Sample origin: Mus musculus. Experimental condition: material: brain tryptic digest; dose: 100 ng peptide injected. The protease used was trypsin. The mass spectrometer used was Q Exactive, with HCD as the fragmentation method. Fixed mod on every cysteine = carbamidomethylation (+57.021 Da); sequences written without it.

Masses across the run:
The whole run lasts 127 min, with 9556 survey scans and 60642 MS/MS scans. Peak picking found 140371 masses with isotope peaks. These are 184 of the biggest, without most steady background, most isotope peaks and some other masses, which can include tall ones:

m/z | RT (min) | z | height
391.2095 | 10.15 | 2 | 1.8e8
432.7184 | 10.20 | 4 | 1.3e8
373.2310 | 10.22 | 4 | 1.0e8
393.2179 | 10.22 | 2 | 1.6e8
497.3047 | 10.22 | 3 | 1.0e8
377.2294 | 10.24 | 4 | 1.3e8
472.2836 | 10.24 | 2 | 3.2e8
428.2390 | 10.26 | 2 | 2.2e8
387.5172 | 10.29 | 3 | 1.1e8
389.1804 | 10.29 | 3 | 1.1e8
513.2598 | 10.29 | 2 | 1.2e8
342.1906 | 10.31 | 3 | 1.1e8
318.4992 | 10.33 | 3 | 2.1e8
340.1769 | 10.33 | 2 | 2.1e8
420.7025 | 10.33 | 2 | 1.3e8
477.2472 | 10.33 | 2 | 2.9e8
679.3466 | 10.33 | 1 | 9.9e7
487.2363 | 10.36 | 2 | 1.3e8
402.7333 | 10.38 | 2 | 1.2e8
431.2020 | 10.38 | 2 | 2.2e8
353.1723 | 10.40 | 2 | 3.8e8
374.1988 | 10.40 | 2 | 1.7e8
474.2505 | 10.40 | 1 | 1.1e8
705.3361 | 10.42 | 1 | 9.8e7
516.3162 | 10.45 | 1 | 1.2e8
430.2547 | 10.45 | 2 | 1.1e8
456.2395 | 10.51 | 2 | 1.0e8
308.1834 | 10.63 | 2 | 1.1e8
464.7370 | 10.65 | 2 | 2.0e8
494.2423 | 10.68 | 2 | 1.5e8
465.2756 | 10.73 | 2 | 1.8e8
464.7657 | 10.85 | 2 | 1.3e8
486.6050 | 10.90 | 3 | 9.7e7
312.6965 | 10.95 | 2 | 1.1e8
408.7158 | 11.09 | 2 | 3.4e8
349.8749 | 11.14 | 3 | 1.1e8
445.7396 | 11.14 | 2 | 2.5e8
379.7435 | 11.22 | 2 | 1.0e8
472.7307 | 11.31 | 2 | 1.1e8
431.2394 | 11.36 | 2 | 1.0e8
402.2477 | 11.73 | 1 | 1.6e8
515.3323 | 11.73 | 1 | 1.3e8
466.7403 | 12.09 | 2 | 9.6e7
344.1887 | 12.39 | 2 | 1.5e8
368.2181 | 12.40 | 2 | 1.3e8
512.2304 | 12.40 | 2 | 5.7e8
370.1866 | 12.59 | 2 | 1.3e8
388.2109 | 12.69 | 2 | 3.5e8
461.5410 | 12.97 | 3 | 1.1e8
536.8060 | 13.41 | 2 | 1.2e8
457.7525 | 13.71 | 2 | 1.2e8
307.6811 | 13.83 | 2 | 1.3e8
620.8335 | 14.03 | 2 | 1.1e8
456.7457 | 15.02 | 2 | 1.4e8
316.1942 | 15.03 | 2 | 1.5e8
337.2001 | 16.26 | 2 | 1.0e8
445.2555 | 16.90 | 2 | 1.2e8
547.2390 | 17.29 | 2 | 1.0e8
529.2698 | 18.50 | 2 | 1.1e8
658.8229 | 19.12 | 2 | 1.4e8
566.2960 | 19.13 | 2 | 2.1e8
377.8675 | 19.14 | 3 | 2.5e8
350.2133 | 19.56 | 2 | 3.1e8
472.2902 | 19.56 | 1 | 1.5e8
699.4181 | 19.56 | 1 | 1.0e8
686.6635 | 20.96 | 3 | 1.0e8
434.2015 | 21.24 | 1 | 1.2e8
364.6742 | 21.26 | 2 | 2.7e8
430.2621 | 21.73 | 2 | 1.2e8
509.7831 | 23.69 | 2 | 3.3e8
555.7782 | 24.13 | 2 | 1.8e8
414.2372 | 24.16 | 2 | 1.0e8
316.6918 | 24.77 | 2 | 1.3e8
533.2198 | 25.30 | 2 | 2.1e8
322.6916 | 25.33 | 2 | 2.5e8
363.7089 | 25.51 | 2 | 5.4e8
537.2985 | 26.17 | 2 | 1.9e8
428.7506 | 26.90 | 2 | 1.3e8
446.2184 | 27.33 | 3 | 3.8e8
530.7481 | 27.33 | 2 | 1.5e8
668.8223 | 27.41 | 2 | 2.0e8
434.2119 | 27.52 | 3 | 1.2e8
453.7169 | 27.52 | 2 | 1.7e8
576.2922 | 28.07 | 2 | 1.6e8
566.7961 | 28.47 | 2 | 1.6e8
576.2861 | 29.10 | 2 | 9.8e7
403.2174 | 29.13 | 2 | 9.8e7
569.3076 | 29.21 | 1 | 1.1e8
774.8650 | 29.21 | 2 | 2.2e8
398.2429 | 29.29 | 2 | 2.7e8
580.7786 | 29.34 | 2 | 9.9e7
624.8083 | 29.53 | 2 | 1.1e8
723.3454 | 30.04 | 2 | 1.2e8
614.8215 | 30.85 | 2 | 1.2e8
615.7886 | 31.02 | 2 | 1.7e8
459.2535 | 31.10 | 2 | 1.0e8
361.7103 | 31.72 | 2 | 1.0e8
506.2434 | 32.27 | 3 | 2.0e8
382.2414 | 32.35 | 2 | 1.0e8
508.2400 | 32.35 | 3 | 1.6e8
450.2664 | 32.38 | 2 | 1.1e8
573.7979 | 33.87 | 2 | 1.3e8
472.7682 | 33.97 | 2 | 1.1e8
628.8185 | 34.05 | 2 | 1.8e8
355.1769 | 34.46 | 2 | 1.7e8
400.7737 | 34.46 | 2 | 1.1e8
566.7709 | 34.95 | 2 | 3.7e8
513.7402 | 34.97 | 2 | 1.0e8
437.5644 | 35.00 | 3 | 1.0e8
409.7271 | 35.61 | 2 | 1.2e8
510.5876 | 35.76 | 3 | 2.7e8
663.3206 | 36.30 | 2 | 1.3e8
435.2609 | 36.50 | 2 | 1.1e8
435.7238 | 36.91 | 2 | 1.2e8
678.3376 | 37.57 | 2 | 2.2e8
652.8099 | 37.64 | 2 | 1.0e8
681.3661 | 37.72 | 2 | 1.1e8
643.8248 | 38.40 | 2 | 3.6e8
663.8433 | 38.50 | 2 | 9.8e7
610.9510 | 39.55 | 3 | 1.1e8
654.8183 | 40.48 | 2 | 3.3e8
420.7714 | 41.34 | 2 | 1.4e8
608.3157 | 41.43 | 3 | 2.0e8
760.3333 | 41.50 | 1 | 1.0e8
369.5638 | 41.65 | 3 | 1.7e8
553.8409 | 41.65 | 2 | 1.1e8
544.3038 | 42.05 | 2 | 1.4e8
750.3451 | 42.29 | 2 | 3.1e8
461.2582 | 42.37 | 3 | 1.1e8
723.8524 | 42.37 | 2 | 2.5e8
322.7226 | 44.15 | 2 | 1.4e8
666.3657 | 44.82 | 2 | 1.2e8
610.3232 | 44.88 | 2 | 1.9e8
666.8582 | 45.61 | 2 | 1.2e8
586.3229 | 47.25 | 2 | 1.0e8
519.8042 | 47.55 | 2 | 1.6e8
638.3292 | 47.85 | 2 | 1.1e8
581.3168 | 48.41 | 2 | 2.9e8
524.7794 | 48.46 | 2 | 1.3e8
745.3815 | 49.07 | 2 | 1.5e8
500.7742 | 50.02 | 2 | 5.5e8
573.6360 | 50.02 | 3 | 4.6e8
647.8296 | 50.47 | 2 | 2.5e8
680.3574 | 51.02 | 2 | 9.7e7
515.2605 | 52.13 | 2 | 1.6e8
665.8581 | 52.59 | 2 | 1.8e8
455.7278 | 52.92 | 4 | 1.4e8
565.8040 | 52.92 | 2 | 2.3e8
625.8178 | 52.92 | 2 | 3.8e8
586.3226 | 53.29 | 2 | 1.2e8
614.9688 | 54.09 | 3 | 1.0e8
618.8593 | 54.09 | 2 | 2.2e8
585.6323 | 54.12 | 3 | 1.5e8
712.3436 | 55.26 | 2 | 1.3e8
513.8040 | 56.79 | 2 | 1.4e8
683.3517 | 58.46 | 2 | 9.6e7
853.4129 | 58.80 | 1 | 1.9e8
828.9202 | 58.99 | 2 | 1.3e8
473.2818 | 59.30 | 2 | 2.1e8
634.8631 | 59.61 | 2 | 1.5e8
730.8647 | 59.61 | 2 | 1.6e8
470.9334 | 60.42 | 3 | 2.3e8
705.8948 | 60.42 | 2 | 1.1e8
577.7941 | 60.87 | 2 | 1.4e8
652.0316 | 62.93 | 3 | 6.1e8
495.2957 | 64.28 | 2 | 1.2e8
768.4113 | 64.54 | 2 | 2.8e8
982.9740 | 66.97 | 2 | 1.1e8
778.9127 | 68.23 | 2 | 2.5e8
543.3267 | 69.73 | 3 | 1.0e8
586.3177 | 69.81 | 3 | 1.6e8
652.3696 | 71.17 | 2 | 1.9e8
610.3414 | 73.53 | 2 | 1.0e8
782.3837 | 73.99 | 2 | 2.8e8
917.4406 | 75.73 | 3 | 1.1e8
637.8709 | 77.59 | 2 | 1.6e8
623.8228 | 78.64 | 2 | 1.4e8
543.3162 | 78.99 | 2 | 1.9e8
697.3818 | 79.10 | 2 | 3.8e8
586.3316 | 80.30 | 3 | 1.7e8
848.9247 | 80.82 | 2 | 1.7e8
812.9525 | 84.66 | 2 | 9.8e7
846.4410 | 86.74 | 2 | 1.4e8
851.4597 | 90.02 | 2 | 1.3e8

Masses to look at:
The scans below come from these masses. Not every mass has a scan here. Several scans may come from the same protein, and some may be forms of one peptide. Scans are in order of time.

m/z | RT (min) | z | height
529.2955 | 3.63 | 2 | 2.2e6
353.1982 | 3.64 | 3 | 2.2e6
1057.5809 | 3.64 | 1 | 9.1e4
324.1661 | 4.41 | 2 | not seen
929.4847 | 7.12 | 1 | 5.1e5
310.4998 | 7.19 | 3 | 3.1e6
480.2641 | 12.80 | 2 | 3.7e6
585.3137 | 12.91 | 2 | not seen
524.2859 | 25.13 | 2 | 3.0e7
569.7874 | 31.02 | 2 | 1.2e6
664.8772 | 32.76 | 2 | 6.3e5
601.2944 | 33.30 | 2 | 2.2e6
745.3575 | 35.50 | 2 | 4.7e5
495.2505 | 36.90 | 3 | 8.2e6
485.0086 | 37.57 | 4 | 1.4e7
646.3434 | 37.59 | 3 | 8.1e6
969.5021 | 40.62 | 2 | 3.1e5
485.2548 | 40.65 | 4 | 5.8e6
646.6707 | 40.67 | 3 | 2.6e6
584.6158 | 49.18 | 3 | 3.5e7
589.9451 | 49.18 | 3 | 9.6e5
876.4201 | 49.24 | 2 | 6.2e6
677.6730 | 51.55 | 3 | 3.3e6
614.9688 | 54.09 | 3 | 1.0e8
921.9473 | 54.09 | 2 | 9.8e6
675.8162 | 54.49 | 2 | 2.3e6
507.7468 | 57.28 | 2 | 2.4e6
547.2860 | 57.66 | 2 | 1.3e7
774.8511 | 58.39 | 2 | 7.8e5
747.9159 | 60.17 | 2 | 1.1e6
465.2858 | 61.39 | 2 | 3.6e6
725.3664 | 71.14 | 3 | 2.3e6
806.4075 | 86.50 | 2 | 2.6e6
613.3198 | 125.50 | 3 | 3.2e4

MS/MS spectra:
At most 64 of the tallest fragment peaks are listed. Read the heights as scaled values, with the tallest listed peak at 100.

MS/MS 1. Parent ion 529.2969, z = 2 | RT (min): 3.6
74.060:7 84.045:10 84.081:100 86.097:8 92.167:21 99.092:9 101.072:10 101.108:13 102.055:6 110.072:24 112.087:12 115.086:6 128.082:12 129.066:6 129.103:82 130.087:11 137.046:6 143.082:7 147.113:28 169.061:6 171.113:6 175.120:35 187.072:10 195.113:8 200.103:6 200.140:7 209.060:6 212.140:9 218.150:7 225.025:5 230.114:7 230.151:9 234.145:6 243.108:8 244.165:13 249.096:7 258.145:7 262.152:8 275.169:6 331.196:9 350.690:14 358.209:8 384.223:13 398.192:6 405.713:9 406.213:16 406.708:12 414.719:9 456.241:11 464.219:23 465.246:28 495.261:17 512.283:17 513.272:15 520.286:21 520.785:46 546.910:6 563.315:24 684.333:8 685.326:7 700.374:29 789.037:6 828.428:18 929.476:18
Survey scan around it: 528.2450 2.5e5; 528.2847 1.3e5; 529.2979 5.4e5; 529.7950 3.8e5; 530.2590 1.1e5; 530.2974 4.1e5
Identified fragments: y1 +R 175.120; y2 +S 262.152; y5 +STL 563.315; y6 +H 700.374; y6 2+ 350.690; y7 +Q 828.428; y7 2+ 414.719; y8 +T 929.476; y8 2+ 465.246; b2 +KT 230.151; b3 +Q 358.209; b4 +H 495.261; y7-H2O 2+ 405.713; y7-NH3 2+ 406.213; y8-H2O 2+ 456.241; b2-H2O 212.140; a1 101.108; prec-H2O 2+ 520.286; prec-NH3 2+ 520.785; T immonium 74.060; Q-NH3 immonium 84.045; K-NH3 immonium 84.081; L/I immonium 86.097; Q immonium 101.072; H immonium 110.072; R-NH3 immonium 112.087
Best match: KTQHSTLSR
Confidence: 0.99
Not ruled out: none in contention

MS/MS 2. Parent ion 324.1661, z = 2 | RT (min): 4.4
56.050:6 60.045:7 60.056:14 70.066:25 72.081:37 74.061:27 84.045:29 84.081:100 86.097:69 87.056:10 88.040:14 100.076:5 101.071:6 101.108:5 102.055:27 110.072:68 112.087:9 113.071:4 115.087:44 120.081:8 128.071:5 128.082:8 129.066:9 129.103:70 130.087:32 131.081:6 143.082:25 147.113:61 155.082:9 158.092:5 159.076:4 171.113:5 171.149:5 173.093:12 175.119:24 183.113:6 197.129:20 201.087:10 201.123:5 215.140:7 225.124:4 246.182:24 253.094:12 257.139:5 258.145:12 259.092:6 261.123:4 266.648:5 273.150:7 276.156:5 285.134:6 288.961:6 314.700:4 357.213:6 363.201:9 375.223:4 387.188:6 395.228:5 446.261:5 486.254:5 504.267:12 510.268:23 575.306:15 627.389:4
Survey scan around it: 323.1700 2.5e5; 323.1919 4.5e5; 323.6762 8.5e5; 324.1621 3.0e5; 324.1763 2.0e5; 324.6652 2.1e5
Identified fragments: no assignments
Best match: no peptide assigned

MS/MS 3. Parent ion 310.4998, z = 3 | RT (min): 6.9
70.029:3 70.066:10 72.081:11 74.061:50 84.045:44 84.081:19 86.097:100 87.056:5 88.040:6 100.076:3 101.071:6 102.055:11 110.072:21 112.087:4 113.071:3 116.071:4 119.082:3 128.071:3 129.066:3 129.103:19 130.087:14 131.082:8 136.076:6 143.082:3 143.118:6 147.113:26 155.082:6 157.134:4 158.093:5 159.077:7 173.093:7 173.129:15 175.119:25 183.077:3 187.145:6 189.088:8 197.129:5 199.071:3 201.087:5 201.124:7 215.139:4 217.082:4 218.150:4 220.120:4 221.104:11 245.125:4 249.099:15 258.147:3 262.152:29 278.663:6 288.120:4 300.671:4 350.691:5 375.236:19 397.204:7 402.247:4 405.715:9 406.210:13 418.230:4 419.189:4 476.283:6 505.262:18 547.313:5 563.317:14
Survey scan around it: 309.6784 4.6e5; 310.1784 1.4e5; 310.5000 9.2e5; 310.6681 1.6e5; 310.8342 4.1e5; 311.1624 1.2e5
Compared with scan 1, this peptide measures about 128.10 Da lighter. The peaks in common include scan 1's y1, y2, y5 and y6 2+.
Identified fragments: y1 +R 175.119; y2 +S 262.152; y3 +L 375.236; y4 +T 476.283; y5 +S 563.317; y6 2+ +H 350.691; y1-NH3 158.093; y2-NH3 245.125; y7-H2O 2+ 405.715; y7-NH3 2+ 406.210; a1 74.061; LS-CO internal 173.129; TL-CO internal 187.145; ST internal 189.088; TL-H2O internal 197.129; LS internal 201.124; TL internal 215.139; Q-NH3 immonium 84.045; L/I immonium 86.097; Q immonium 101.071; H immonium 110.072; R-NH3 immonium 112.087
Best match: TQHSTLSR
Confidence: 0.99
Not ruled out: none in contention

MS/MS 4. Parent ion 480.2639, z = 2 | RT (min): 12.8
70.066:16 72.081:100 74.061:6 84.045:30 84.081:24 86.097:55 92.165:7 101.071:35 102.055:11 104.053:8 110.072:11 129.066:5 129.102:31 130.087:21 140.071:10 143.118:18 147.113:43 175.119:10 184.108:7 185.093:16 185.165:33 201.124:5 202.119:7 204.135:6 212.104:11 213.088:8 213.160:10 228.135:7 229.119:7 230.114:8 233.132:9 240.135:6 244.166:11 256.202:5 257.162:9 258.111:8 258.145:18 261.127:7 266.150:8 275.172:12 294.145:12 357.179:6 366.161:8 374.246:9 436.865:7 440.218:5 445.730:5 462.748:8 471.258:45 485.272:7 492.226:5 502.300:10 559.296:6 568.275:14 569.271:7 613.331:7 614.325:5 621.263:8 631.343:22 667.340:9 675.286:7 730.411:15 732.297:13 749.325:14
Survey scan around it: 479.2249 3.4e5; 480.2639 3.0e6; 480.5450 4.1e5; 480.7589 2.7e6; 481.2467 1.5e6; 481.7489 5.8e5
Identified fragments: y1 +K 147.113; y2 +Q 275.172; y4 +QV 502.300; y5 +E 631.343; y6 +V 730.411; b2 +QT 230.114; y1-H2O 129.102; y1-NH3 130.087; y2-H2O 257.162; y2-NH3 258.145; y4-NH3 485.272; y5-H2O 613.331; b2-H2O 212.104; b2-NH3 213.088; b4-H2O 440.218; b5-H2O 568.275; b6-H2O 667.340; a1 101.071; a2 202.119; prec-H2O 2+ 471.258; TV internal 201.124; QV internal 228.135; VE internal 229.119; EQ internal 258.111; VEQ internal 357.179; V immonium 72.081; T immonium 74.061; E-H2O immonium 84.045; K-NH3 immonium 84.081; E immonium 102.055
Best match: QTVEQVQK
Confidence: 0.99
Not ruled out: none in contention

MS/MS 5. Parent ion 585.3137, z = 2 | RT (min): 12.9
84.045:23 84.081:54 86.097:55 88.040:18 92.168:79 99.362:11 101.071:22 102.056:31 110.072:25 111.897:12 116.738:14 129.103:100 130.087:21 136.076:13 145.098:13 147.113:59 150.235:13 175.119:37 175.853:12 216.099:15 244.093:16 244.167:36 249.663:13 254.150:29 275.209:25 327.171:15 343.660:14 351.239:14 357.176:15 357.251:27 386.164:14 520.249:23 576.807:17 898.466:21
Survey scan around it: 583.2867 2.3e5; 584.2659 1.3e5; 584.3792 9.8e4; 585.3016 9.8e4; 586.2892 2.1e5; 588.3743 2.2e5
Identified fragments: no assignments
Best match: no confident match

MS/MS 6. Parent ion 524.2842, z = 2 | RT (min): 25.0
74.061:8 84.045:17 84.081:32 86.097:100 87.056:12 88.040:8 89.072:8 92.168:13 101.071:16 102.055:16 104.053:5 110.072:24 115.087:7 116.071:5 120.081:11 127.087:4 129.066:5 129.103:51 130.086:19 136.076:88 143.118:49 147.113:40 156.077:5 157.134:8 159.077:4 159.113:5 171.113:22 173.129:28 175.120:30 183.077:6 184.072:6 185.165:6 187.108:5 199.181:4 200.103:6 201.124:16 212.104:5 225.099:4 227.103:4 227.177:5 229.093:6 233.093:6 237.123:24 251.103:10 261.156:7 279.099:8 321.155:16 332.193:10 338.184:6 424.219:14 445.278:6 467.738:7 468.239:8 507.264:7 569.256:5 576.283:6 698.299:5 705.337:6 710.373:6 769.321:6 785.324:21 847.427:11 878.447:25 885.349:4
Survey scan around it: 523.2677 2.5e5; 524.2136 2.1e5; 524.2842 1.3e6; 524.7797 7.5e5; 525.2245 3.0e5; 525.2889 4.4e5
Identified fragments: y1 +K 147.113; y6 710.373; y7 +H 847.427; y7 2+ 424.219; y8 2+ +S 467.738; b2 +LS 201.124; b3 +H 338.184; y1-H2O 129.103; y1-NH3 130.086; a2 173.129; T immonium 74.061; K-NH3 immonium 84.081; L/I immonium 86.097; D immonium 88.040; H immonium 110.072; Y immonium 136.076; y8 2+ 13C 468.239
Best match: LSHYTDAIK
Confidence: 0.90
Not ruled out: none in contention

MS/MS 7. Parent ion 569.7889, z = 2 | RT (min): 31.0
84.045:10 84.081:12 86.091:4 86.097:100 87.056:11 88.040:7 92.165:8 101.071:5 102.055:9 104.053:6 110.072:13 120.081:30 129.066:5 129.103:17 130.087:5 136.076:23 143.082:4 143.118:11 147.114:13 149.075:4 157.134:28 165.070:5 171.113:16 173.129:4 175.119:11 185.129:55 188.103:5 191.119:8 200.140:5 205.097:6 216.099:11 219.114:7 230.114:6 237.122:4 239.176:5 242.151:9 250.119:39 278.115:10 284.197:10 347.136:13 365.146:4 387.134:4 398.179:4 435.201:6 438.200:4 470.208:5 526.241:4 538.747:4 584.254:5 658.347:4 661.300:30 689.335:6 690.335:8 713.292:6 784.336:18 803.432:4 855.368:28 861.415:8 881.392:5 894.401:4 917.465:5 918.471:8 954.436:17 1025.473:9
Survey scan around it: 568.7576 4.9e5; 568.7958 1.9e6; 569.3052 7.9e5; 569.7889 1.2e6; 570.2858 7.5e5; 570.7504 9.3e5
Identified fragments: y1 +K 147.114; y3 +CY 470.208; y4 +N 584.254; y5 +Q[+0.9840] 713.292; y6 +A 784.336; y7 +A 855.368; y8 +V 954.436; y9 +A 1025.473; b2 +IA 185.129; b3 +V 284.197; y1-H2O 129.103; y1-NH3 130.087; a2 157.134; AA internal 143.082; AV-CO internal 143.118; AV internal 171.113; AVA internal 242.151; K-NH3 immonium 84.081; L/I immonium 86.097; N immonium 87.056; Y immonium 136.076
Best match: IAVAAQ[+0.9840]NCYK
Confidence: 0.90
Not ruled out: IAVAAQN[+0.9840]CYK, probability 0.05
Localization is not certain.

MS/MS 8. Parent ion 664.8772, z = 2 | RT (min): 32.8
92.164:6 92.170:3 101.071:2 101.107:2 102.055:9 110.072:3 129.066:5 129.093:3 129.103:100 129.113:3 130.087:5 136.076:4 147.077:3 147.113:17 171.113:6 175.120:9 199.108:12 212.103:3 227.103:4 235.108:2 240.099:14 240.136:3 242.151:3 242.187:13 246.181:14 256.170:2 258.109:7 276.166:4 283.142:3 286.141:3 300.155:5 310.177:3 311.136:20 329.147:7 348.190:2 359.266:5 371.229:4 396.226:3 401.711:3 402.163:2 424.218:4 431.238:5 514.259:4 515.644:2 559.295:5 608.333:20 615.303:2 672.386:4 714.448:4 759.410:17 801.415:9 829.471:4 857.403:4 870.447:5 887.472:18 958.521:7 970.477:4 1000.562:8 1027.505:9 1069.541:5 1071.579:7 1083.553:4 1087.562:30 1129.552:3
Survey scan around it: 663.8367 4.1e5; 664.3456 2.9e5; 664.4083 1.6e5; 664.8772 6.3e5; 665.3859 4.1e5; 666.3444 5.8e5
Identified fragments: y1 +K 147.113; y2 +V 246.181; y3 +I 359.266; y6 +NQL 714.448; y7 +D 829.471; y8 +E 958.521; y9 +E 1087.562; y10 2+ +K 608.333; b2 +IK 242.187; b3 +E 371.229; b5 +ED 615.303; b7 +NQ 857.403; b8 +L 970.477; b9 +I 1083.553; y1-H2O 129.103; y1-NH3 130.087; y9-H2O 1069.541; Q immonium 101.071; K immonium 101.107; E immonium 102.055
Best match: IKEEDNQLIVK
Confidence: 0.99
Not ruled out: none in contention

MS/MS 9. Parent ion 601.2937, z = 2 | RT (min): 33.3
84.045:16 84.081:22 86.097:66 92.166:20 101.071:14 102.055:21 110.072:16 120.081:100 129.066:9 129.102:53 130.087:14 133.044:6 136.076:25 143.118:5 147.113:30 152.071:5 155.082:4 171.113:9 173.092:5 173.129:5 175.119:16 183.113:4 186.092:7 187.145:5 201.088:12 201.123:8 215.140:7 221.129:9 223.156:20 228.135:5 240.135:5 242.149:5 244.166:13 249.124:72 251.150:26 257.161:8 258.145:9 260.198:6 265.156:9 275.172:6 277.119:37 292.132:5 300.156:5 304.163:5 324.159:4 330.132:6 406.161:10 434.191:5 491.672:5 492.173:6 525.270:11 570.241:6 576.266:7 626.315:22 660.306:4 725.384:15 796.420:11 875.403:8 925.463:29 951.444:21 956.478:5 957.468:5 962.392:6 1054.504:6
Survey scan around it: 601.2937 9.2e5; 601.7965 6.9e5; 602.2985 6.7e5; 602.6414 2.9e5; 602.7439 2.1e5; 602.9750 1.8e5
Identified fragments: y1 +K 147.113; y2 +Q 275.172; y4 +SY 525.270; y5 +T 626.315; y6 +V 725.384; y7 +A 796.420; y8 +E 925.463; y9 +E 1054.504; b2 +FE 277.119; b3 +E 406.161; b5 +AV 576.266; y1-H2O 129.102; y1-NH3 130.087; y2-H2O 257.161; y2-NH3 258.145; a2 249.124; AV-CO internal 143.118; AV internal 171.113; EA-CO internal 173.092; VT-CO internal 173.129; VT-H2O internal 183.113; EA internal 201.088; VT internal 201.123; YQ internal 292.132; EAV internal 300.156; EEA internal 330.132; E-H2O immonium 84.045; K-NH3 immonium 84.081; Q immonium 101.071; E immonium 102.055; F immonium 120.081; Y immonium 136.076
Best match: FEEAVTSYQK
Confidence: 0.99
Not ruled out: none in contention

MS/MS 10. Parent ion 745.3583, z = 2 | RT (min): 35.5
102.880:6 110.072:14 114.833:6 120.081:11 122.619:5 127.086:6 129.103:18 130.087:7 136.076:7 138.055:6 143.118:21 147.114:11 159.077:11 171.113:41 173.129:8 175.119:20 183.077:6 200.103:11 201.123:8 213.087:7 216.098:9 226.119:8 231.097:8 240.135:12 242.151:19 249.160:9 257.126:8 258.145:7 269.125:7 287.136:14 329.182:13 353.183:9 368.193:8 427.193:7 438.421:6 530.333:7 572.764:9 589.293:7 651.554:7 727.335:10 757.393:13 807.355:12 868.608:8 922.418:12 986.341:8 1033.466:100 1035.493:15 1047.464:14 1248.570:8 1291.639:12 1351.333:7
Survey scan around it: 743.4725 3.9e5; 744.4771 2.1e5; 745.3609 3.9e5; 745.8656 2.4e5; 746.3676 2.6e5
Identified fragments: y1 +R 175.119; y5 589.293; y9 1033.466; y11 +SQ 1248.570; b2 +AV 171.113; b3 +A 242.151; b4 +S 329.182; y2-NH3 287.136; a2 143.118; AS internal 159.077; SQ internal 216.098; QP internal 226.119; VAS-H2O internal 240.135; VAS internal 258.145
Best match: AVASQPESMDAVER
Confidence: 0.99
Not ruled out: none in contention

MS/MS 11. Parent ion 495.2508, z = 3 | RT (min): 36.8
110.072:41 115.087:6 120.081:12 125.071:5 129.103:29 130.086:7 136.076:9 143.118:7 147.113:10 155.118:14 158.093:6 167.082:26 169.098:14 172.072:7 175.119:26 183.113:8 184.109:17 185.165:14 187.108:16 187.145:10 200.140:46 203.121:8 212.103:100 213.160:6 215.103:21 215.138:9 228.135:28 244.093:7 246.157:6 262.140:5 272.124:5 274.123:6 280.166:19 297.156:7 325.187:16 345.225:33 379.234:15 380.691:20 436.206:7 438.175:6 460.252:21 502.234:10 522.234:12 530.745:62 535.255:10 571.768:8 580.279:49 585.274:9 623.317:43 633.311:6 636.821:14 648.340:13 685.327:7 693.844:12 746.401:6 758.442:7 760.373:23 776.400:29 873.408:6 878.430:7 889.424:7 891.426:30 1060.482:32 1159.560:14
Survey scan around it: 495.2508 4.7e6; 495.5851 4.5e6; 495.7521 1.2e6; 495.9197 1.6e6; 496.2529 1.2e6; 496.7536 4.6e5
Identified fragments: y1 +R 175.119; y2 +A 246.157; y3 +V 345.225; y4 +D 460.252; y5 +Y 623.317; y6 +H 760.373; y6 2+ 380.691; y7 +E 889.424; y8 2+ +N 502.234; y9 +G 1060.482; y9 2+ 530.745; y10 +V 1159.560; y10 2+ 580.279; y11 2+ +I 636.821; y12 2+ +N 693.844; b2 +PN 212.103; b3 +I 325.187; y1-NH3 158.093; y7-H2O 2+ 436.206; y9-NH3 2+ 522.234; y10-NH3 2+ 571.768; y12-NH3 2+ 685.327; a2 184.109; GN internal 172.072; IV-CO internal 185.165; DV-CO internal 187.108; NI-CO internal 200.140; IV internal 213.160; DV internal 215.103; NI internal 228.135; NE internal 244.093; GNEH internal 438.175; H immonium 110.072; Y immonium 136.076
Best match: PNIVGNEHYDVAR
Confidence: 0.99
Not ruled out: none in contention

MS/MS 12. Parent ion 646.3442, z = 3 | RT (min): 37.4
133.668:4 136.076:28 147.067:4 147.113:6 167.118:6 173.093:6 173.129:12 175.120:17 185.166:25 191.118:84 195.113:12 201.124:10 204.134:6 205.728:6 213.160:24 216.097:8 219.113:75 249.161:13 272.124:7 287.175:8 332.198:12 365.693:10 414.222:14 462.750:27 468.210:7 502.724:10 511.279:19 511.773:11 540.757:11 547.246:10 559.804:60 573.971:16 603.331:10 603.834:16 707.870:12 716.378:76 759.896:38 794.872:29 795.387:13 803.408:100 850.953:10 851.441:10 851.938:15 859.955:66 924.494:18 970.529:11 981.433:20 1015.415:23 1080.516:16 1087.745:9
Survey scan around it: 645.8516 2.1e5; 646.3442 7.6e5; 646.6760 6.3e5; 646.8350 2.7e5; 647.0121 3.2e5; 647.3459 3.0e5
Identified fragments: y1 +K 147.113; y2 +G 204.134; y11 2+ 603.331; y13 2+ +PE 716.378; y14 2+ +S 759.896; y15 2+ +S 803.408; y16 2+ +L 859.955; b2 +AF 219.113; b3 +L 332.198; y13-NH3 2+ 707.870; y16-H2O 2+ 850.953; y16-NH3 2+ 851.441; a2 191.118; LS-CO internal 173.129; LS internal 201.124; SSP internal 272.124; y16-NH3 2+ 13C 851.938
Best match: AFLSSPEHVNRPINGNGK
Confidence: 0.90
Not ruled out: none in contention

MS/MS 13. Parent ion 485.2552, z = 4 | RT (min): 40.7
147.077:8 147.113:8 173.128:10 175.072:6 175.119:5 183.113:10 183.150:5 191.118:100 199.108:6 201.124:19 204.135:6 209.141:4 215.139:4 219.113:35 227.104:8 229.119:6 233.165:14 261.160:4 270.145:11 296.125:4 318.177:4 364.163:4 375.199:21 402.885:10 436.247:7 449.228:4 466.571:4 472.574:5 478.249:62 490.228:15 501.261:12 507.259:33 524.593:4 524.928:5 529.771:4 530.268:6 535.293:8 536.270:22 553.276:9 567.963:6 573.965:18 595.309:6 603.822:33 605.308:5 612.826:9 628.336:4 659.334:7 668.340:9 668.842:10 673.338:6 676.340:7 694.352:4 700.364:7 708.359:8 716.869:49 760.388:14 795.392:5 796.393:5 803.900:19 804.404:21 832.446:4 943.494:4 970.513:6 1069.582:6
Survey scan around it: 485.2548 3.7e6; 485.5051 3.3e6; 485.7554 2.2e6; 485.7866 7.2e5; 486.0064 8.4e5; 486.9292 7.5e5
Against scan 12, the neutral mass is about 0.98 Da heavier. Recurring here: scan 12's b2, y1 and y2. Shifted by that mass, divided by the ion's charge: that scan's y11 2+ to 603.822, y13 2+ to 716.869, y14 2+ to 760.388, y15 2+ to 803.900.
Identified fragments: y1 +K 147.113; y2 +G 204.135; y3 +N 318.177; y4 +G 375.199; y5 +N[+0.9840] 490.228; y7 +PI 700.364; y9 +NR 970.513; y10 +V 1069.582; y10 2+ 535.293; y11 2+ +H 603.822; y11 3+ 402.885; y13 2+ +PE 716.869; y13 3+ 478.249; y14 2+ +S 760.388; y14 3+ 507.259; y15 2+ +S 803.900; y15 3+ 536.270; y16 3+ +L 573.965; b2 +AF 219.113; b12 2+ 668.340; y11-NH3 2+ 595.309; y13-NH3 2+ 708.359; y15-NH3 2+ 795.392; b12-H2O 2+ 659.334; a2 191.118; SS-CO internal 147.077; LS-CO internal 173.128; SS internal 175.072; LS-H2O internal 183.113; PE-CO internal 199.108; LS internal 201.124; PE internal 227.104; IN[+0.9840] internal 229.119; FL-CO internal 233.165; FL internal 261.160; PEH internal 364.163; b12 2+ 13C 668.842; y15 2+ 13C 804.404
Best match: AFLSSPEHVNRPIN[+0.9840]GNGK
Confidence: 0.98
Not ruled out: none in contention

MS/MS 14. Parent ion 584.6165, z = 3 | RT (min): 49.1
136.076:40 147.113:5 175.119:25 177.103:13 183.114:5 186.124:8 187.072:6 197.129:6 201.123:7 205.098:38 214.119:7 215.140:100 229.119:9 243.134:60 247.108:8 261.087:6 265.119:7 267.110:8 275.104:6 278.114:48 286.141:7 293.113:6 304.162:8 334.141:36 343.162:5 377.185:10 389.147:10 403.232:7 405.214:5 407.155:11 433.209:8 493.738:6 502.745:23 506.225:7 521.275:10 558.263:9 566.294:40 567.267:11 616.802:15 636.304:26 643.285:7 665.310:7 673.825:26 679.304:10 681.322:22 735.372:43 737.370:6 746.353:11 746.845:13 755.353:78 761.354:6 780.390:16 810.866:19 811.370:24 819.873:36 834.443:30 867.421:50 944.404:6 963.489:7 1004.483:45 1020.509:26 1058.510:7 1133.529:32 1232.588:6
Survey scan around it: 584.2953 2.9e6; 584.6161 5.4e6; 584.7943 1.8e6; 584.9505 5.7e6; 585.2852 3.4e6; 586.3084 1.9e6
Identified fragments: y1 +R 175.119; y2 +E 304.162; y3 +V 403.232; y4 +Y 566.294; y5 +D 681.322; y6 +V 780.390; y7 +S 867.421; y8 +H 1004.483; y8 2+ 502.745; y9 +E 1133.529; y9 2+ 567.267; y10 +V 1232.588; y10 2+ 616.802; y11 2+ +N 673.825; y12 2+ +Y 755.353; y13 2+ +E 819.873; b2 +IE 243.134; y8-H2O 2+ 493.738; y9-H2O 2+ 558.263; y11-NH3 2+ 665.310; y12-H2O 2+ 746.353; y12-NH3 2+ 746.845; y13-H2O 2+ 810.866; a2 215.140; NV-CO internal 186.124; VE-CO internal 201.123; NV internal 214.119; VE internal 229.119; EY-CO internal 265.119; EH internal 267.110; EY-H2O internal 275.104; YN internal 278.114; EY internal 293.113; NVE internal 343.162; YNV internal 377.185; EYN-H2O internal 389.147; EYN internal 407.155; EYNV internal 506.225; Y immonium 136.076; y13-H2O 2+ 13C 811.370
Best match: IEYNVEHSVDYVER
Confidence: 0.99
Not ruled out: none in contention

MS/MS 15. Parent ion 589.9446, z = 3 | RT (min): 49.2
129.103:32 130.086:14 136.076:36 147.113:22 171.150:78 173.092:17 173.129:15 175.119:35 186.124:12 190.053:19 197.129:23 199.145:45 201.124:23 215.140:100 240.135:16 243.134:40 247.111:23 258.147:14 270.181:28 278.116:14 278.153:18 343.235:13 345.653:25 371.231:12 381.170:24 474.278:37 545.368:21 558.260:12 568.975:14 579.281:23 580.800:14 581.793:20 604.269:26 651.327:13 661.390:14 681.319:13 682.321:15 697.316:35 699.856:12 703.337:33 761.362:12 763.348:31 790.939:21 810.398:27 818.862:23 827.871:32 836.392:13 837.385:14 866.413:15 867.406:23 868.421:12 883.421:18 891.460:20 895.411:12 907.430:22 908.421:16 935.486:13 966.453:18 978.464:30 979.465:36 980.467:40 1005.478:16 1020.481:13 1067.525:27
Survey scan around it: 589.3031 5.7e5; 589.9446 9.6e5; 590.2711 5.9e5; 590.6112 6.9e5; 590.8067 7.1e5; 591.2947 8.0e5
Identified fragments: no assignments
Best match: not identified

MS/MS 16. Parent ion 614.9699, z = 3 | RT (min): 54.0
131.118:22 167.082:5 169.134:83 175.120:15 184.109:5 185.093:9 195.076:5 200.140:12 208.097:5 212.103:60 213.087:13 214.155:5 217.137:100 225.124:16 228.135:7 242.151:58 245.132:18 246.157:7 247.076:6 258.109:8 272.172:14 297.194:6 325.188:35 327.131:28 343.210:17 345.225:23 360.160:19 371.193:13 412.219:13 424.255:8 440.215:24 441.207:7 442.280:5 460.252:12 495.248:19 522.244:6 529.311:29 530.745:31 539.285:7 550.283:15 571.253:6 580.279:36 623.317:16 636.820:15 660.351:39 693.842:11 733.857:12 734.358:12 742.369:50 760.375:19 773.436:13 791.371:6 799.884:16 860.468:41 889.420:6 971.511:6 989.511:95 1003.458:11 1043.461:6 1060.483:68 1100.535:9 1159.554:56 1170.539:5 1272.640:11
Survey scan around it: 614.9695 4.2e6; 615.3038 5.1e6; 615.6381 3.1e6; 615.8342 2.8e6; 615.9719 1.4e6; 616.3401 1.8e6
Relative to scan 11, the neutral mass is about 359.16 Da heavier. Shared peaks include that scan's y6, y7, y9, y9 2+, y10, y10 2+, y11 2+ and y12 2+. Shifted by that mass: that scan's b2 to 571.253 (b5 here).
Identified fragments: y1 +R 175.120; y2 +A 246.157; y3 +V 345.225; y4 +D 460.252; y5 +Y 623.317; y6 +H 760.375; y7 +E 889.420; y8 +N 1003.458; y9 +G 1060.483; y9 2+ 530.745; y10 +V 1159.554; y10 2+ 580.279; y11 +I 1272.640; y11 2+ 636.820; y12 2+ +N 693.842; y13 2+ +P 742.369; y13 3+ 495.248; y14 2+ +D 799.884; b2 +IM 245.132; b3 +D 360.160; b5 +PN 571.253; y9-NH3 1043.461; y13-NH3 2+ 733.857; y14-NH3 2+ 791.371; a2 217.137; PN-CO internal 184.109; DP-CO internal 185.093; NI-CO internal 200.140; PN internal 212.103; DP internal 213.087; NI internal 228.135; MD internal 247.076; PNI internal 325.188; DPN internal 327.131; PNIV internal 424.255; DPNI internal 440.215; y13-NH3 2+ 13C 734.358
Best match: IMDPNIVGNEHYDVAR
Confidence: 0.99
Not ruled out: none in contention

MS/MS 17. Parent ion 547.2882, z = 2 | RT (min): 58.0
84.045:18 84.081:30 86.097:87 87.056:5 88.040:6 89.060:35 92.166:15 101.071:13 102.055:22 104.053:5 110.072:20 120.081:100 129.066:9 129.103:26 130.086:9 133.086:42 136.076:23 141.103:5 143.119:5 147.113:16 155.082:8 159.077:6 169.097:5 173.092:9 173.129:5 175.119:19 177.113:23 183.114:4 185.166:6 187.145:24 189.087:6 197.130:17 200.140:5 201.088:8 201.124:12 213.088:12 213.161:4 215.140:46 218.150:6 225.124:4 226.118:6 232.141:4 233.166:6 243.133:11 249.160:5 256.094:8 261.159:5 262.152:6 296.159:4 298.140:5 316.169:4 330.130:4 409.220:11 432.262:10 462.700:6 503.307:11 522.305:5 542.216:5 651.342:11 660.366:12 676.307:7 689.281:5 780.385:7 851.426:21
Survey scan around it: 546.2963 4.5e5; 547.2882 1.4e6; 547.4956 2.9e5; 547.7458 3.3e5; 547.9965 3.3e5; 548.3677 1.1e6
Identified fragments: y1 +R 175.119; y2 +S 262.152; y3 +F 409.220; y4 +L 522.305; y5 +E 651.342; y6 +E 780.385; y7 +A 851.426; b2 +EI 243.133; b2-H2O 225.124; b3-H2O 296.159; a1 102.055; a2 215.140; AEE internal 330.130; E-H2O immonium 84.045; L/I immonium 86.097; F immonium 120.081
Best match: EIAEELFSR
Confidence: 0.99
Not ruled out: none in contention

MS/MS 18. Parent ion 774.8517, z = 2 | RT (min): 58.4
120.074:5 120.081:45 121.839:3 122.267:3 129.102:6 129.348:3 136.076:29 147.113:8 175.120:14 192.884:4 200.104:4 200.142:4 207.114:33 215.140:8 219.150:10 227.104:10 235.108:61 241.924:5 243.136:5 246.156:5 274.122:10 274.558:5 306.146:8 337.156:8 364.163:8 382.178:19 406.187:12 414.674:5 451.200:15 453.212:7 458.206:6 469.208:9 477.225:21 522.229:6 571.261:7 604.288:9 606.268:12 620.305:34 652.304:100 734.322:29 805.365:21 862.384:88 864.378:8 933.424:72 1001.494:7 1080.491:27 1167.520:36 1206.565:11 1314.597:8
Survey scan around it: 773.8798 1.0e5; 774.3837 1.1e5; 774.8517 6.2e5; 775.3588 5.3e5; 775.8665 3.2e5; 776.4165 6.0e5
Identified fragments: y1 +R 175.120; y2 +A 246.156; y3 +C 406.187; y4 +A 477.225; y5 +E 606.268; y6 +Q 734.322; y7 +A 805.365; y8 +G 862.384; y9 +A 933.424; y10 +F 1080.491; y11 +S 1167.520; y12 +F 1314.597; b2 +YA 235.108; b3 +F 382.178; b4 +S 469.208; y9-H2O 2+ 458.206; b3-H2O 364.163; b4-H2O 451.200; a2 207.114; AQ internal 200.104; AFS internal 306.146; AFSF internal 453.212; F immonium 120.081; Y immonium 136.076
Best match: YAFSFAGAQEACAR
Confidence: 0.99
Not ruled out: none in contention

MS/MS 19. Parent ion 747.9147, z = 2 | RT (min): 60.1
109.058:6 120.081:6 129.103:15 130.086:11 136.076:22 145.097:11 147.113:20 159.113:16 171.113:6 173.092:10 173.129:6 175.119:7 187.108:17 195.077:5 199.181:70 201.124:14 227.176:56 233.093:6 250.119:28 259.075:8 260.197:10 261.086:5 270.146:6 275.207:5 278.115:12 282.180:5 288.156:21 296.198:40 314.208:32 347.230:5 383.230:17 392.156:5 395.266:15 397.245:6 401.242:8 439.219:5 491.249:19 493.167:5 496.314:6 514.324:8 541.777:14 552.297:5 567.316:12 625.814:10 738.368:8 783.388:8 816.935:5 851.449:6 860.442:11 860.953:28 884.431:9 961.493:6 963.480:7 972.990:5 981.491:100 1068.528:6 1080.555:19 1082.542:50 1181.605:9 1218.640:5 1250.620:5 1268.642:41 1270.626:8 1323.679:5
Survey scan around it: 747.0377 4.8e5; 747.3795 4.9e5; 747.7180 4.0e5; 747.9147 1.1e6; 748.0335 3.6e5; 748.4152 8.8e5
Identified fragments: y1 +K 147.113; y2 +I 260.197; y3 +S 347.230; y5 +GY 567.316; y7 +SE 783.388; y8 +T 884.431; y9 +P 981.491; y9 2+ 491.249; y10 +T 1082.542; y10 2+ 541.777; y11 +V 1181.605; y12 +S 1268.642; b2 +LL 227.176; b3 +S 314.208; b5 +VT 514.324; y1-H2O 129.103; y1-NH3 130.086; y9-H2O 963.480; y12-H2O 1250.620; y12-H2O 2+ 625.814; b3-H2O 296.198; b4-H2O 395.266; b5-H2O 496.314; a2 199.181; SV-CO internal 159.113; LS-CO internal 173.129; SV internal 187.108; LS internal 201.124; SVT-H2O internal 270.146; SVT internal 288.156; LSVT internal 401.242; Y immonium 136.076
Best match: LLSVTPTSEGYSIK
Confidence: 0.99
Not ruled out: none in contention
Apparently also in the isolation window: TASGVTQLADIYEK/2 at m/z 748.39, with b2 173.092; y3 439.219; y6 738.368; y7 851.449; y9 1080.555; y12 1323.679

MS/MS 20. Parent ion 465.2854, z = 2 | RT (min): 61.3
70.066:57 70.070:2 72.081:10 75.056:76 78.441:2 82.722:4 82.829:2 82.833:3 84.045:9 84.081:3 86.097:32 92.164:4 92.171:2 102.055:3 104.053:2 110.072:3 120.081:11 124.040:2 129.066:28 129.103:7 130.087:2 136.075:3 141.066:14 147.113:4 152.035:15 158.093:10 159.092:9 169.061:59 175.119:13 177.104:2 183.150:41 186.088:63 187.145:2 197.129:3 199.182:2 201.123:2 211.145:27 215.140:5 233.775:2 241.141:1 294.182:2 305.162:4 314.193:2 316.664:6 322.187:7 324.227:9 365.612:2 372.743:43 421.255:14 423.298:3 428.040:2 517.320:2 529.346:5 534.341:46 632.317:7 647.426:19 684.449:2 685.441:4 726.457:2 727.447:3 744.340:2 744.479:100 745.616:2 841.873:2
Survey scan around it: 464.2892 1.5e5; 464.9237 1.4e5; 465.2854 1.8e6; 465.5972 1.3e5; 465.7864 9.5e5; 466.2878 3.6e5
Identified fragments: y1 +R 175.119; y2 +F 322.187; y3 +V 421.255; y4 +L 534.341; y5 +L 647.426; y6 +P 744.479; y6 2+ 372.743; b2 +GQ 186.088; y2-NH3 305.162; y6-NH3 727.447; b2-NH3 169.061; a2 158.093; PL-CO internal 183.150; PL internal 211.145; PLL internal 324.227; PLLV internal 423.298; P immonium 70.066; V immonium 72.081; Q-NH3 immonium 84.045; L/I immonium 86.097; F immonium 120.081
Best match: GQPLLVFR
Confidence: 0.99
Not ruled out: none in contention

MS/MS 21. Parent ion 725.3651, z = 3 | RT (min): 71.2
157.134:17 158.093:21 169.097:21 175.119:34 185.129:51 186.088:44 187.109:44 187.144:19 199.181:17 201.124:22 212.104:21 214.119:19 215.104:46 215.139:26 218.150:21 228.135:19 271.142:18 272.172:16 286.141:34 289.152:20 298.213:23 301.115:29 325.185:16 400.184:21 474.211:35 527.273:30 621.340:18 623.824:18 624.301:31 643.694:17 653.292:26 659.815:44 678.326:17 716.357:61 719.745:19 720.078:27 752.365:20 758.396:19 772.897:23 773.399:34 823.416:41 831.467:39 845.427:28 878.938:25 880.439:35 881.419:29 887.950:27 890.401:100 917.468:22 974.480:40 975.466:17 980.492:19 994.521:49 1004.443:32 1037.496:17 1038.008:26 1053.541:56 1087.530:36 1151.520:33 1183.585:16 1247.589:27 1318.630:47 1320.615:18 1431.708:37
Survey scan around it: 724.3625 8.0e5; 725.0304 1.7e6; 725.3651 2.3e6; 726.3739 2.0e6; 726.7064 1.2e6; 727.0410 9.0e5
Identified fragments: y2 +AK 218.150; y5 +QFQ 621.340; y6 +H 758.396; y7 +S 845.427; y8 +E 974.480; y10 +CI 1247.589; y10 2+ 624.301; y11 +A 1318.630; y11 2+ 659.815; y12 +I 1431.708; y12 2+ 716.357; y13 2+ +I 772.897; y14 2+ +T 823.416; y15 2+ +Q[+0.9840] 887.950; y17 2+ +GQ 980.492; y18 2+ +D 1038.008; b2 +VD 215.104; b4 +GQ 400.184; b10 1087.530; y2-NH3 201.124; y15-H2O 2+ 878.938; b11-NH3 1183.585; a2 187.109; IIA internal 298.213; DGQ internal 301.115; y13 2+ 13C 773.399
Best match: VDGQQ[+0.9840]TIIACIESHQFQAK
Confidence: 0.70
Not ruled out: VDGQQTIIACIESHQFQAK at M+1, probability 0.25
Either deamidation, or the instrument picked a heavier isotope.

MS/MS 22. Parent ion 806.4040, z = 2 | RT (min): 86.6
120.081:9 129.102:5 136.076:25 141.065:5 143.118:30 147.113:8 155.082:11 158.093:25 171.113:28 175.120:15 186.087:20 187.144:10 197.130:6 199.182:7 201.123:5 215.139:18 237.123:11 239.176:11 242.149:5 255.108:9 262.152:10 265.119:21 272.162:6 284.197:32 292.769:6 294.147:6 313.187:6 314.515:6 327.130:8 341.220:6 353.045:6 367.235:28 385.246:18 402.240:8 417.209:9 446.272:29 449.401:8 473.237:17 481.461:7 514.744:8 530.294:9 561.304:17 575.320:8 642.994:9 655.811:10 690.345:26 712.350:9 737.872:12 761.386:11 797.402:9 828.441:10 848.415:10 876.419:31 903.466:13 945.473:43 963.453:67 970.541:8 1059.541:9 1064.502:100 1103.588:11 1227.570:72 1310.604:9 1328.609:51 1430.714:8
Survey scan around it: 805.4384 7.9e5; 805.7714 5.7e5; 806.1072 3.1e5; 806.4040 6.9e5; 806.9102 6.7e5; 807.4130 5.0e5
Identified fragments: y1 +R 175.120; y2 +S 262.152; y4 +AL 446.272; y5 +D 561.304; y6 +E 690.345; y7 +W 876.419; y8 +S 963.453; y9 +T 1064.502; y10 +Y 1227.570; y11 +T 1328.609; b2 +GL 171.113; b3 +L 284.197; b4 +T 385.246; y1-NH3 158.093; y11-H2O 1310.604; y11-H2O 2+ 655.811; y12-H2O 2+ 712.350; b4-H2O 367.235; b5-H2O 530.294; a2 143.118; prec-H2O 2+ 797.402; LT-CO internal 187.144; LT-H2O internal 197.130; LS internal 201.123; LT internal 215.139; TY-CO internal 237.123; TY internal 265.119; ALS internal 272.162; Y immonium 136.076
Best match: GLLTYTSWEDALSR
Confidence: 0.99
Not ruled out: none in contention

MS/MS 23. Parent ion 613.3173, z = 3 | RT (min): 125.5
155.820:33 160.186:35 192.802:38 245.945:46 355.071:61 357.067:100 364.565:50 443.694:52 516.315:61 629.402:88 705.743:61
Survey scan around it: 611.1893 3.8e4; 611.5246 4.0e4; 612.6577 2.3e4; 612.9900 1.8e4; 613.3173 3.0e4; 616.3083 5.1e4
Identified fragments: y4 516.315; y5 +L 629.402
Best match: KMKDMEMQANLLLDR at M+2
Confidence: 0.55
Not ruled out: other, probability 0.45

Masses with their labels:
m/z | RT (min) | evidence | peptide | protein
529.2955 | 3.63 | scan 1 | KTQHSTLSR | Stx1b (or a close relative)
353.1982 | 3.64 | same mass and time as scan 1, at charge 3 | KTQHSTLSR | Stx1b (or a close relative)
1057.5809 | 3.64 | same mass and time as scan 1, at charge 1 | KTQHSTLSR | Stx1b (or a close relative)
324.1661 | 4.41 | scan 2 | unassigned | -
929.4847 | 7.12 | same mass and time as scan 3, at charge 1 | TQHSTLSR | Stx1b (or a close relative)
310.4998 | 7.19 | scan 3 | TQHSTLSR | Stx1b (or a close relative)
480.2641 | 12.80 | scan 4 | QTVEQVQK | Phf24
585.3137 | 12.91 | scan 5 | unassigned | -
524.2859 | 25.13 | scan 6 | LSHYTDAIK | Sgtb
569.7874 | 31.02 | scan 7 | IAVAAQ[+0.9840]NCYK (site uncertain) | Tpi1
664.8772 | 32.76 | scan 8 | IKEEDNQLIVK | Cd82
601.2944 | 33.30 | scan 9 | FEEAVTSYQK | Sgtb
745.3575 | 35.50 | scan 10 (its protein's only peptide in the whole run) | AVASQPESMDAVER | Pank4 (rests on one peptide)
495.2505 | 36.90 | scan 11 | PNIVGNEHYDVAR | Atp5f1b
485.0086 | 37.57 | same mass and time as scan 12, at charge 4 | AFLSSPEHVNRPINGNGK | Gstp1 (or a close relative)
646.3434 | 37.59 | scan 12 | AFLSSPEHVNRPINGNGK | Gstp1 (or a close relative)
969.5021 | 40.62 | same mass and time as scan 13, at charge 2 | AFLSSPEHVNRPIN[+0.9840]GNGK | Gstp1 (or a close relative)
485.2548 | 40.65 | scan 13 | AFLSSPEHVNRPIN[+0.9840]GNGK | Gstp1 (or a close relative)
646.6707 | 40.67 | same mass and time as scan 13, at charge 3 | AFLSSPEHVNRPIN[+0.9840]GNGK | Gstp1 (or a close relative)
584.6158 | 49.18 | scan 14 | IEYNVEHSVDYVER | Stx1b
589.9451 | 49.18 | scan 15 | unassigned | -
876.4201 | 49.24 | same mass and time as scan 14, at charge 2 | IEYNVEHSVDYVER | Stx1b
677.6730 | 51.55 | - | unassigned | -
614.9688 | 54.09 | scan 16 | IMDPNIVGNEHYDVAR | Atp5f1b
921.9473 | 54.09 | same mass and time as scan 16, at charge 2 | IMDPNIVGNEHYDVAR | Atp5f1b
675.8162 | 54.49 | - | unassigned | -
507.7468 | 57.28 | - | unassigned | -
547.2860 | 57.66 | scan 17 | EIAEELFSR | Ampd2
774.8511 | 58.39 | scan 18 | YAFSFAGAQEACAR | Bcan
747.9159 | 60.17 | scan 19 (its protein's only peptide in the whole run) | LLSVTPTSEGYSIK | Adissp (rests on one peptide)
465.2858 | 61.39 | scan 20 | GQPLLVFR | Phgdh
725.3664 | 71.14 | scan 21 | VDGQQ[+0.9840]TIIACIESHQFQAK (uncertain) | Capza2
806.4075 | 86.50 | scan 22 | GLLTYTSWEDALSR | Ndufs1
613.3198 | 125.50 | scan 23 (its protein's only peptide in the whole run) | KMKDMEMQANLLLDR at M+2 (uncertain) | Lama1, if the peptide is right (rests on one peptide)

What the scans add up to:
- Scans 1, 3 and 14: 3 peptides of Syntaxin-1B (Stx1b, P61264). These scans cover residues 116-124 and 232-245 of its 288 residues. 2 of the peptides could also come from a close relative.
- Scans 6 and 9: 2 peptides of Small glutamine-rich tetratricopeptide repeat-containing protein beta (Sgtb, Q8VD33). These scans cover residues 132-140 and 169-178 of its 304 residues.
- Scans 11 and 16: 2 peptides of ATP synthase F(1) complex catalytic subunit beta, mitochondrial (Atp5f1b, P56480). These scans cover residues 407-422 of its 529 residues.